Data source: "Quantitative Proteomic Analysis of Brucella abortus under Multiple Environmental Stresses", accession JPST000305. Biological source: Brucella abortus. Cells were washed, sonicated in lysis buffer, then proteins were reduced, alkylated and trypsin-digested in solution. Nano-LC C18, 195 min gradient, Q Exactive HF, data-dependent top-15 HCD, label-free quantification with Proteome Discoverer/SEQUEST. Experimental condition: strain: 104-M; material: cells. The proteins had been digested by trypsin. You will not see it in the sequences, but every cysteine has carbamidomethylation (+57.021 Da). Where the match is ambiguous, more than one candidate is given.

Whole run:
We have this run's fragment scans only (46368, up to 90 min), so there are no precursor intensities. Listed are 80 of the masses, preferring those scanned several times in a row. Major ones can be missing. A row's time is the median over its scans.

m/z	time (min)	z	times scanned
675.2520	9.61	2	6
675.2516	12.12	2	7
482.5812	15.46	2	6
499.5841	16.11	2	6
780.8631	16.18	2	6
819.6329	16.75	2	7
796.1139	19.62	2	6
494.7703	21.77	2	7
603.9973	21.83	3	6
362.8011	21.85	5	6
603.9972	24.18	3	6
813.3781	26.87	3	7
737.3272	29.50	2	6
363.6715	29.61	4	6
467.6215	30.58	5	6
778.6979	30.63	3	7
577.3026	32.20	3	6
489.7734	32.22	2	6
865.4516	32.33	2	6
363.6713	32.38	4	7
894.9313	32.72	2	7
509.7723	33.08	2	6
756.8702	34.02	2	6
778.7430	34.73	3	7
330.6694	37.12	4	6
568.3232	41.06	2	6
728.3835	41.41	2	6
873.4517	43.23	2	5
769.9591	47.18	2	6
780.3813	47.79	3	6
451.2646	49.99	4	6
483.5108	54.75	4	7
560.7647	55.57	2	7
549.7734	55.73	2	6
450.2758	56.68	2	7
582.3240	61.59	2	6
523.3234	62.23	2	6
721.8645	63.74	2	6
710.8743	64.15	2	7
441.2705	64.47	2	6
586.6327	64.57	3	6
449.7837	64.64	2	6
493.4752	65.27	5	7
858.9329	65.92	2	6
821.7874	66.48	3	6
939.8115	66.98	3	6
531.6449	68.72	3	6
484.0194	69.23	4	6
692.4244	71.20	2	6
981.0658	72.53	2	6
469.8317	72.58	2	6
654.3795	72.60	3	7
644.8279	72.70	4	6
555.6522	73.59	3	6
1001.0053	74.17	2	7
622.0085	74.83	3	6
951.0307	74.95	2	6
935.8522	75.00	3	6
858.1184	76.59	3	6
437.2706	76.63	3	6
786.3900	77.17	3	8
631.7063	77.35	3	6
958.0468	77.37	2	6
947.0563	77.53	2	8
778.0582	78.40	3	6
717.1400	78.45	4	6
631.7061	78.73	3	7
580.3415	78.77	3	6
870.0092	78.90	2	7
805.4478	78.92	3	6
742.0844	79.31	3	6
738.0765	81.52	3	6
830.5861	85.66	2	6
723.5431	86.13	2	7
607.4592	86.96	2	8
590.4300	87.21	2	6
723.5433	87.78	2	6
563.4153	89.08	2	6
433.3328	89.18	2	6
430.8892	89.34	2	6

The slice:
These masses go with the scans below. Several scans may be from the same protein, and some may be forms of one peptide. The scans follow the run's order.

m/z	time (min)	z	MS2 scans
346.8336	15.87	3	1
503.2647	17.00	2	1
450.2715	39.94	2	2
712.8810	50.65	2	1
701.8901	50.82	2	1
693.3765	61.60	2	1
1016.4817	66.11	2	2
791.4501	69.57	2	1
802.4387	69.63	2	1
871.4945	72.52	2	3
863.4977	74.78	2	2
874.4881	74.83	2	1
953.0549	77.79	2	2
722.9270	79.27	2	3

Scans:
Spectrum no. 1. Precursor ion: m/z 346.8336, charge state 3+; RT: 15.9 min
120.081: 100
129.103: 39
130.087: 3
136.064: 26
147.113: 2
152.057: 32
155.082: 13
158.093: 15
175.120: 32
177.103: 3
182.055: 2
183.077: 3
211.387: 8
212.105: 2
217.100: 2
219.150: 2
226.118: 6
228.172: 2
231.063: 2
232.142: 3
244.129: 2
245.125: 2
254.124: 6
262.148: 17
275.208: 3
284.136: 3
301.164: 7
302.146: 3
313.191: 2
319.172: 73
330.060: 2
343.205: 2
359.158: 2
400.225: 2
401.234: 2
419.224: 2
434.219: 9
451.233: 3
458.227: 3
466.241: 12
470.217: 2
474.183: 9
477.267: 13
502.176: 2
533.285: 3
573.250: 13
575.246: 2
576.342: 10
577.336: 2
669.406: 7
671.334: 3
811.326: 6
Ranking:
- VKDDDFGSR (99%)
Marked peaks: 175.120 is y1, 262.148 is y2, 319.172 is y3, 466.241 is y4, 811.326 is y7, 470.217 is y8^2, 228.172 is b2, 458.227 is b4, 573.250 is b5, 158.093 is y1-NH3, 245.125 is y2-NH3, 301.164 is y3-H2O, 302.146 is y3-NH3, 231.063 is int. DD, 244.129 is int. KD, 359.158 is int. KDD, 474.183 is int. KDDD, 120.081 is immonium F

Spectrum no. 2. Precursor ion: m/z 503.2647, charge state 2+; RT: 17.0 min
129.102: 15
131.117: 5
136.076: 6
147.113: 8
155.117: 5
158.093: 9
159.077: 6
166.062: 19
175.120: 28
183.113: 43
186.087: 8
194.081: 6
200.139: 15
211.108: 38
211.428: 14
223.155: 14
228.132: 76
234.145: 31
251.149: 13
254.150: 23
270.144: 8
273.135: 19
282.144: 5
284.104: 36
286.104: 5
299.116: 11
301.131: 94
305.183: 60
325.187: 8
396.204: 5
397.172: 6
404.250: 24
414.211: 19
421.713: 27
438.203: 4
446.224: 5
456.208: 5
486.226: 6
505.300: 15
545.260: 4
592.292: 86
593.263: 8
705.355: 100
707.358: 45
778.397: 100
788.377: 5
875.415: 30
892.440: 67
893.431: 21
Ranking:
- LNADSTVASK (99%)
Marked peaks: 147.113 is y1, 234.145 is y2, 305.183 is y3, 404.250 is y4, 505.300 is y5, 707.358 is y7, 778.397 is y8, 892.440 is y9, 228.132 is b2, 129.102 is y1-H2O, 875.415 is y9-NH3, 438.203 is y9-NH3^2, 211.108 is b2-NH3, 282.144 is b3-NH3, 397.172 is b4-NH3, 200.139 is a2, 158.093 is int. NA-CO, 159.077 is int. AS, 186.087 is int. NA

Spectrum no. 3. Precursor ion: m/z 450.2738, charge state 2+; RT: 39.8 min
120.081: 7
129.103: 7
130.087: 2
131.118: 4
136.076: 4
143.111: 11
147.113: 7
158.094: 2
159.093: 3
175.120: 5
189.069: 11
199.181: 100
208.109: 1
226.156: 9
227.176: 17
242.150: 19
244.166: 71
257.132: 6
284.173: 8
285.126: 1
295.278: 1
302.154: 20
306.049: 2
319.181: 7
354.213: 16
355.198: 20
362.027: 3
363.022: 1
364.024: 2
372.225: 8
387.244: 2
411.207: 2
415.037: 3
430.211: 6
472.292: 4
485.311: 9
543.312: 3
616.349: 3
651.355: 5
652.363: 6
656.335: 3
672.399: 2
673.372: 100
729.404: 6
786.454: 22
Ranking:
- IIGMIQPK (99%)
Marked peaks: 147.113 is y1, 244.166 is y2, 372.225 is y3, 485.311 is y4, 616.349 is y5, 673.372 is y6, 786.454 is y7, 227.176 is b2, 129.103 is y1-H2O, 130.087 is y1-NH3, 226.156 is y2-H2O, 354.213 is y3-H2O, 355.198 is y3-NH3, 199.181 is a2, 189.069 is int. GM, 242.150 is int. IQ, 302.154 is int. IGM, 430.211 is int. GMIQ

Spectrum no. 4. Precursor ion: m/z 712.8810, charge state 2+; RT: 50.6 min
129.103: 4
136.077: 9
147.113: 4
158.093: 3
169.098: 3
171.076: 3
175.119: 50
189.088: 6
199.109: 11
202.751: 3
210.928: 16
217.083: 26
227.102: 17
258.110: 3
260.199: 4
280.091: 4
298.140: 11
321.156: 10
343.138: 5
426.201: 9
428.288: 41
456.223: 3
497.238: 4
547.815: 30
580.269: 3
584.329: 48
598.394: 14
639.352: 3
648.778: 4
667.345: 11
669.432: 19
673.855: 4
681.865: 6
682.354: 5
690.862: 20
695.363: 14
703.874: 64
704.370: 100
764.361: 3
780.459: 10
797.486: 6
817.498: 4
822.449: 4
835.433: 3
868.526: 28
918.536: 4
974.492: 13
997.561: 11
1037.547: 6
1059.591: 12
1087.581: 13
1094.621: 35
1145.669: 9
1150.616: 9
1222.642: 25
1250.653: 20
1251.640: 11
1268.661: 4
Ranking:
- QELNTGVPIIYR plus a sodium ion in place of a proton (+21.982 Da), site not determined (90%)
Marked peaks: 175.119 is y1, 817.498 is y7, 918.536 is y8, 1145.669 is y10, 280.091 is b2, 764.361 is b7, 974.492 is b9, 1087.581 is b10, 1250.653 is b11, 158.093 is y1-NH3, 321.156 is y2-NH3, 1059.591 is a10, 1222.642 is a11, 703.874 is prec-H2O^2, 704.370 is prec-NH3^2, 136.077 is immonium Y

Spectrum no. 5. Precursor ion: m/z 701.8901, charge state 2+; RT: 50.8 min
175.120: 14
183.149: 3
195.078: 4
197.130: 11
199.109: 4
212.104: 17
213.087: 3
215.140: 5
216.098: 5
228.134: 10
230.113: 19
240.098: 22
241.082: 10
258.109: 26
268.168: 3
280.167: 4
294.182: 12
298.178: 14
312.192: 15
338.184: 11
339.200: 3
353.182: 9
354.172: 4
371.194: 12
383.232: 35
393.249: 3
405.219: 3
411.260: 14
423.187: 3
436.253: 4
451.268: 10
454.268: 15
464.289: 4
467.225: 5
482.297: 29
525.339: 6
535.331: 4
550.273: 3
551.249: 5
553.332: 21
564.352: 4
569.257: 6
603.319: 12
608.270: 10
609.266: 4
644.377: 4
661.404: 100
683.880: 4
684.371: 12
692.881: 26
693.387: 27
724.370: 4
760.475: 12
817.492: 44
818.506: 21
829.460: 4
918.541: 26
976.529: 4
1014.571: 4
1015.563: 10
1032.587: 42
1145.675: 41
Relative to scan 4, the neutral mass is about 21.98 Da lighter. Recurring here: scan 4's y1, y7, y8 and y10. Shifted by that mass: scan 4's b2 to 258.109.
Ranking:
- QELNTGVPIIYR (99%)
Marked peaks: 175.120 is y1, 338.184 is y2, 451.268 is y3, 564.352 is y4, 661.404 is y5, 760.475 is y6, 817.492 is y7, 918.541 is y8, 1032.587 is y9, 1145.675 is y10, 258.109 is b2, 371.194 is b3, 644.377 is y5-NH3, 1014.571 is y9-H2O, 1015.563 is y9-NH3, 240.098 is b2-H2O, 241.082 is b2-NH3, 353.182 is b3-H2O, 467.225 is b4-H2O, 569.257 is b5-NH3, 724.370 is b7-H2O, 230.113 is a2, 692.881 is prec-H2O^2, 197.130 is int. VP, 216.098 is int. NT, 228.134 is int. LN, 693.387 is prec-H2O^2 iso1

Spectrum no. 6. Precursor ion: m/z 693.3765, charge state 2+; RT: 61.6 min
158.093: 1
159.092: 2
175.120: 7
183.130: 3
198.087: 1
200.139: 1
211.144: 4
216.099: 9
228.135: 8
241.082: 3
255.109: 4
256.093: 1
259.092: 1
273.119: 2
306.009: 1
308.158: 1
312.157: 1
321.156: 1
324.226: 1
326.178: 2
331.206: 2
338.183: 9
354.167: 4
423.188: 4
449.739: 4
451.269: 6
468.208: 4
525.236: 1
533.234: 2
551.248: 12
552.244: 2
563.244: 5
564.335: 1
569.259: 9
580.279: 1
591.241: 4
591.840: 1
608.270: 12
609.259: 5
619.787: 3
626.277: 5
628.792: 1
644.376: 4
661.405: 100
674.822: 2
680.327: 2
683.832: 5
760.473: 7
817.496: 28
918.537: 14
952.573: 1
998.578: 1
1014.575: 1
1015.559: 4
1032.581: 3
Compared with scan 5, this peptide measures about 17.03 Da lighter. Recurring here: scan 5's y1, y2, y3, y5, y6, y7, y8 and y9. Moved by the same mass: scan 5's b2 to 241.082, b3 to 354.167.
Ranking:
- [Gln->pyro-Glu]-QELNTGVPIIYR (99%)
Marked peaks: 175.120 is y1, 338.183 is y2, 451.269 is y3, 661.405 is y5, 760.473 is y6, 817.496 is y7, 918.537 is y8, 1032.581 is y9, 241.082 is b2, 354.167 is b3, 468.208 is b4, 569.259 is b5, 626.277 is b6, 158.093 is y1-NH3, 321.156 is y2-NH3, 644.376 is y5-NH3, 1014.575 is y9-H2O, 1015.559 is y9-NH3, 564.335 is y10-H2O^2, 551.248 is b5-H2O, 608.270 is b6-H2O, 609.259 is b6-NH3, 198.087 is int. NT-H2O, 200.139 is int. LN-CO, 211.144 is int. PI, 216.099 is int. NT, 228.135 is int. LN, 255.109 is int. NTG-H2O, 273.119 is int. NTG, 324.226 is int. PII

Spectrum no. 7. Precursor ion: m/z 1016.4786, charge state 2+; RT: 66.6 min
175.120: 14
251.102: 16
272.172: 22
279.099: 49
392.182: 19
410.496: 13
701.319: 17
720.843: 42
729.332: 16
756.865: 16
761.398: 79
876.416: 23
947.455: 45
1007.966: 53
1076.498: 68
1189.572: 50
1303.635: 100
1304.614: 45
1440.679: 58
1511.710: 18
Ranking:
- DYLEAHNLEADWESIAR (99%)
Marked peaks: 175.120 is y1, 761.398 is y6, 876.416 is y7, 947.455 is y8, 1076.498 is y9, 1189.572 is y10, 1303.635 is y11, 1440.679 is y12, 720.843 is y12^2, 1511.710 is y13, 279.099 is b2, 392.182 is b3, 729.332 is b6, 251.102 is a2, 701.319 is a6, 1007.966 is prec-NH3^2

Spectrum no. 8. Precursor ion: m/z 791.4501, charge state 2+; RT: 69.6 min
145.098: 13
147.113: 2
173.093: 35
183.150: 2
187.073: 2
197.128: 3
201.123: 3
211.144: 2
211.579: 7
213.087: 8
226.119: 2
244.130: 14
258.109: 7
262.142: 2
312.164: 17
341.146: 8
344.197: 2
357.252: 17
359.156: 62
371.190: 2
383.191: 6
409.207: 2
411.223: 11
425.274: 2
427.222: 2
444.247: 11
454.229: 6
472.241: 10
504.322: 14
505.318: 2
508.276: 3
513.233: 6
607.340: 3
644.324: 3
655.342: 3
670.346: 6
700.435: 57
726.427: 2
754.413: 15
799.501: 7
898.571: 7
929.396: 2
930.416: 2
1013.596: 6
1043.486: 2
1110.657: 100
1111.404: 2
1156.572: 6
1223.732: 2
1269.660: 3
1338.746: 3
Ranking:
- TAADIPDVVPVFPLK (99%)
Marked peaks: 147.113 is y1, 357.252 is y3, 504.322 is y4, 700.435 is y6, 799.501 is y7, 898.571 is y8, 1013.596 is y9, 1110.657 is y10, 1223.732 is y11, 1338.746 is y12, 173.093 is b2, 244.130 is b3, 359.156 is b4, 472.241 is b5, 226.119 is b3-H2O, 341.146 is b4-H2O, 454.229 is b5-H2O, 145.098 is a2, 444.247 is a5, 183.150 is int. IP-CO, 187.073 is int. AD, 197.128 is int. VP, 211.144 is int. IP, 213.087 is int. PD, 258.109 is int. AAD, 344.197 is int. PVF, 371.190 is int. AADI, 411.223 is int. PDVV, 508.276 is int. PDVVP, 607.340 is int. PDVVPV

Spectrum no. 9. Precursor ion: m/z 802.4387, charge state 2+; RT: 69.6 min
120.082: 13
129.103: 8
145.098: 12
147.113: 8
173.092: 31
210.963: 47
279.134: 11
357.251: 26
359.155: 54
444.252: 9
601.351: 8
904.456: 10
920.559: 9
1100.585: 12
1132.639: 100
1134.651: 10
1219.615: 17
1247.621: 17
Ranking:
- TAADIPDVVPVFPLK with a sodium ion in place of a proton (+21.982 Da) (unlocalised) (40%)
Marked peaks: 147.113 is y1, 357.251 is y3, 1132.639 is y10, 173.092 is b2, 359.155 is b4, 1247.621 is b12, 129.103 is y1-H2O, 145.098 is a2, 120.082 is immonium F

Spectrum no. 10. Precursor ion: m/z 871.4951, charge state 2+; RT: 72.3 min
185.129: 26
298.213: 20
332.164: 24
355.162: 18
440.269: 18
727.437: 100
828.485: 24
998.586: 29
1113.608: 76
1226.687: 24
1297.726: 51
Ranking:
- ALIM[Oxidation]ALDGLTPEQILK (99%)
Marked peaks: 727.437 is y6, 828.485 is y7, 998.586 is y9, 1113.608 is y10, 1226.687 is y11, 1297.726 is y12, 185.129 is b2, 298.213 is b3, 332.164 is int. IM[Oxidation]A, 355.162 is int. PEQ

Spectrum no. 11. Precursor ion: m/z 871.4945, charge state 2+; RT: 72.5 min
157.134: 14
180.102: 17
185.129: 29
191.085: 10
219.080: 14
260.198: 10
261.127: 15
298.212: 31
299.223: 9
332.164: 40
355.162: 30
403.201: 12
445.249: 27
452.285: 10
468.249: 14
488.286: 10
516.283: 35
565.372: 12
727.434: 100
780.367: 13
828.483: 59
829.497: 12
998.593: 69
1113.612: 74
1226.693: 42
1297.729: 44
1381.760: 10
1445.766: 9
The same precursor as scan 10 and at about the same time. Recurring here: scan 10's b2, b3, y6, y7, y9, y10, y11 and y12.
Ranking:
- ALIM[Oxidation]ALDGLTPEQILK (99%)
Marked peaks: 260.198 is y2, 727.434 is y6, 828.483 is y7, 998.593 is y9, 1113.612 is y10, 1226.693 is y11, 1297.729 is y12, 185.129 is b2, 298.212 is b3, 445.249 is b4, 516.283 is b5, 452.285 is b5-CH4SO, 565.372 is b6-CH4SO, 157.134 is a2, 488.286 is a5, 191.085 is int. M[Oxidation]A-CO, 219.080 is int. M[Oxidation]A, 261.127 is int. IM[Oxidation], 332.164 is int. IM[Oxidation]A, 355.162 is int. PEQ

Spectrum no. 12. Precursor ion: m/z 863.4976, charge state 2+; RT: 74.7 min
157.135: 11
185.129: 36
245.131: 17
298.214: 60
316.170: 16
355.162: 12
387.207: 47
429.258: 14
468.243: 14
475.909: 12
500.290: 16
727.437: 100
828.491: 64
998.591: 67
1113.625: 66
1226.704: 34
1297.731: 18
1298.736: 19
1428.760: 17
Relative to scan 11, the neutral mass is about 15.99 Da lighter. Shared peaks include that scan's b2, b3, y6, y7, y9, y10, y11 and y12. Moved by the same mass: that scan's b4 to 429.258, b5 to 500.290.
Ranking:
- ALIMALDGLTPEQILK (99%)
Marked peaks: 727.437 is y6, 828.491 is y7, 998.591 is y9, 1113.625 is y10, 1226.704 is y11, 1297.731 is y12, 1428.760 is y13, 185.129 is b2, 298.214 is b3, 429.258 is b4, 500.290 is b5, 157.135 is a2, 245.131 is int. IM, 316.170 is int. IMA, 355.162 is int. PEQ, 1298.736 is y12 iso1

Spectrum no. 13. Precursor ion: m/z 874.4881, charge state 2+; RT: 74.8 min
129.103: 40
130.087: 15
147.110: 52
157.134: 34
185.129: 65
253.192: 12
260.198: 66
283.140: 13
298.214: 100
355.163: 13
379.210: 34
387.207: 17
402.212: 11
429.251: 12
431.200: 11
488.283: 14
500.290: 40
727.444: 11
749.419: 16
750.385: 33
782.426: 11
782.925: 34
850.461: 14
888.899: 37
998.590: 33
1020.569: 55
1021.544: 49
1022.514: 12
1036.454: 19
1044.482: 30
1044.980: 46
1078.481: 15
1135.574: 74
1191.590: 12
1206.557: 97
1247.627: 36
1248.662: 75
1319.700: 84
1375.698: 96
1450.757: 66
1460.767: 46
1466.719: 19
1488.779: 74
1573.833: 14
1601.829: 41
Compared with scan 12, this peptide measures about 21.98 Da heavier. Shared peaks include that scan's b2, b3, b4, b5, y6 and y9. Moved by the same mass: that scan's y11 to 1248.662, y12 to 1319.700, y13 to 1450.757.
Ranking:
- ALIMALDGLTPEQILK with a sodium ion in place of a proton (+21.982 Da) (unlocalised) (90%)
Marked peaks: 147.110 is y1, 260.198 is y2, 727.444 is y6, 998.590 is y9, 1248.662 is y11, 1319.700 is y12, 1450.757 is y13, 782.426 is y14^2, 185.129 is b2, 298.214 is b3, 429.251 is b4, 500.290 is b5, 750.385 is b7, 1021.544 is b10, 1247.627 is b12, 1375.698 is b13, 1488.779 is b14, 1601.829 is b15, 129.103 is y1-H2O, 130.087 is y1-NH3, 157.134 is a2, 355.163 is int. PEQ

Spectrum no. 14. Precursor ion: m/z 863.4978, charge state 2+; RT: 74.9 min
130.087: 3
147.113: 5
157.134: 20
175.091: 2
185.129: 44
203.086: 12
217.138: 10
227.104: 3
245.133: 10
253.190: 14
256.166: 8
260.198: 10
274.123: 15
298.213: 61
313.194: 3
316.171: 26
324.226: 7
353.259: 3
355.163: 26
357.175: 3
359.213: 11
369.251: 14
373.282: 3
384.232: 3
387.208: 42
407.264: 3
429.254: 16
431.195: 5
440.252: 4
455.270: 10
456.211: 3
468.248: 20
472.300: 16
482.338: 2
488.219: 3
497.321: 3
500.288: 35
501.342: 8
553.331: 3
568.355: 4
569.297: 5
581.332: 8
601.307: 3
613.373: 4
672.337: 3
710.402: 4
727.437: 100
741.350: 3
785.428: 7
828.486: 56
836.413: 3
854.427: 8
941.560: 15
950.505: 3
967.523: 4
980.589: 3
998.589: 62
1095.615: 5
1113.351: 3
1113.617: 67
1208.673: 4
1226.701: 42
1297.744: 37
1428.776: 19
Same precursor as scan 12 and at about the same time. Recurring here: scan 12's b5, y6, y7, y9, y10, y11, y12 and y13.
Ranking:
- ALIMALDGLTPEQILK (99%)
Marked peaks: 147.113 is y1, 260.198 is y2, 373.282 is y3, 501.342 is y4, 727.437 is y6, 828.486 is y7, 941.560 is y8, 998.589 is y9, 1113.617 is y10, 1226.701 is y11, 1297.744 is y12, 1428.776 is y13, 185.129 is b2, 298.213 is b3, 429.254 is b4, 500.288 is b5, 613.373 is b6, 785.428 is b8, 130.087 is y1-NH3, 980.589 is y9-H2O, 1095.615 is y10-H2O, 710.402 is b7-H2O, 157.134 is a2, 472.300 is a5, 175.091 is int. MA-CO, 203.086 is int. MA, 217.138 is int. IM-CO, 227.104 is int. PE, 245.133 is int. IM, 316.171 is int. IMA, 355.163 is int. PEQ, 357.175 is int. ALDG, 431.195 is int. MALD, 456.211 is int. TPEQ, 468.248 is int. PEQI, 581.332 is int. PEQIL

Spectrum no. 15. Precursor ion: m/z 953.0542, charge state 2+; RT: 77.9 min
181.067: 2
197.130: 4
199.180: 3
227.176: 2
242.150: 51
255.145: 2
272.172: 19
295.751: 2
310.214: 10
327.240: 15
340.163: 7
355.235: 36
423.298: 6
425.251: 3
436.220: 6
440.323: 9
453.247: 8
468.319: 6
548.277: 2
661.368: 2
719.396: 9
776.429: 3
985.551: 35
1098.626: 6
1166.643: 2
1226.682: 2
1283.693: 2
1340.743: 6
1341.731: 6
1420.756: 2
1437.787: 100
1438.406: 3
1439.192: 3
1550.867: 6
Ranking:
- GALLLPGGQLPLNIFEPR (99%)
Marked peaks: 272.172 is y2, 548.277 is y4, 661.368 is y5, 985.551 is y8, 1098.626 is y9, 1226.682 is y10, 1340.743 is y12, 1437.787 is y13, 719.396 is y13^2, 1550.867 is y14, 242.150 is b3, 355.235 is b4, 468.319 is b5, 255.145 is y2-NH3, 1420.756 is y13-NH3, 327.240 is a4, 440.323 is a5, 199.180 is int. LL-CO, 227.176 is int. LL, 340.163 is int. PGGQ, 453.247 is int. PGGQL

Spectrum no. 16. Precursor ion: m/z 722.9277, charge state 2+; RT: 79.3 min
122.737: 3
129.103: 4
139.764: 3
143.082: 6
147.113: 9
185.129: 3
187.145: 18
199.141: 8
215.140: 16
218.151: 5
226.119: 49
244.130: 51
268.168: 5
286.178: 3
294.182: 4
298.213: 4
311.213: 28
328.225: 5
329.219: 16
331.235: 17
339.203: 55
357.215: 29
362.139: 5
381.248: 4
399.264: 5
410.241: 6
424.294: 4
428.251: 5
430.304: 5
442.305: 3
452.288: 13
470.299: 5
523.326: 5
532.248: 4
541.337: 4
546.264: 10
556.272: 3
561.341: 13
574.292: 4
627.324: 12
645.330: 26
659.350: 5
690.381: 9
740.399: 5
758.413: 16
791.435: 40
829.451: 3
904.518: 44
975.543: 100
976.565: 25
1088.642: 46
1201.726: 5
Ranking:
- AATLIAITEMVLAK (99%)
Marked peaks: 147.113 is y1, 218.151 is y2, 331.235 is y3, 430.304 is y4, 561.341 is y5, 690.381 is y6, 791.435 is y7, 904.518 is y8, 1088.642 is y10, 1201.726 is y11, 143.082 is b2, 244.130 is b3, 357.215 is b4, 470.299 is b5, 541.337 is b6, 129.103 is y1-H2O, 226.119 is b3-H2O, 339.203 is b4-H2O, 452.288 is b5-H2O, 523.326 is b6-H2O, 329.219 is a4, 442.305 is a5, 185.129 is int. IA, 187.145 is int. TL-CO, 215.140 is int. TL, 268.168 is int. ATL-H2O, 286.178 is int. ATL, 298.213 is int. LIA, 328.225 is int. TLI, 362.139 is int. TEM, 399.264 is int. ATLI

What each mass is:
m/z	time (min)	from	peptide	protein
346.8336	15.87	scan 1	VKDDDFGSR	Hypothetical ATP-dependent protease La (Q579B3)
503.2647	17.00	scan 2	LNADSTVASK	gpmA
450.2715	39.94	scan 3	IIGMIQPK	Hypothetical ATP-dependent protease La (Q579B3)
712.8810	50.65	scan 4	QELNTGVPIIYR with a sodium ion in place of a proton (+21.982 Da); the site is not settled	gpmA
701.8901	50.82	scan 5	QELNTGVPIIYR	gpmA
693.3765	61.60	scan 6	[Gln->pyro-Glu]-QELNTGVPIIYR	gpmA
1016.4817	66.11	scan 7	DYLEAHNLEADWESIAR	Hypothetical ATP-dependent protease La (Q579B3)
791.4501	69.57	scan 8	TAADIPDVVPVFPLK	Hypothetical ATP-dependent protease La (Q579B3)
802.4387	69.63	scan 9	TAADIPDVVPVFPLK + a sodium ion in place of a proton (+21.982 Da) (site open) (only a guess)	Hypothetical ATP-dependent protease La (Q579B3), if the peptide is right
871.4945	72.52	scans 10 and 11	ALIM[Oxidation]ALDGLTPEQILK	gpmA
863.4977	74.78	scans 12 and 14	ALIMALDGLTPEQILK	gpmA
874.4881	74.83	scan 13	ALIMALDGLTPEQILK + a sodium ion in place of a proton (+21.982 Da) (site open)	gpmA
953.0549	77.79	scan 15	GALLLPGGQLPLNIFEPR	Hypothetical ATP-dependent protease La (Q579B3)
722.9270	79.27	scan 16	AATLIAITEMVLAK	Hypothetical ATP-dependent protease La (Q579B3)

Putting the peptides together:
- Scans 1, 3, 7, 8, 15 and 16: 6 peptides of Hypothetical ATP-dependent protease La (BruAb2_0340, Q579B3). These scans cover residues 10-42, 56-63, 160-176 and 210-232 of its 234 residues. Scan 9 may belong here too.
- Scans 2, 4, 5, 6, 10, 11, 12, 13 and 14: 3 peptides of 2,3-bisphosphoglycerate-dependent phosphoglycerate mutase (gpmA, Q576R3). These scans cover residues 164-201 of its 206 residues.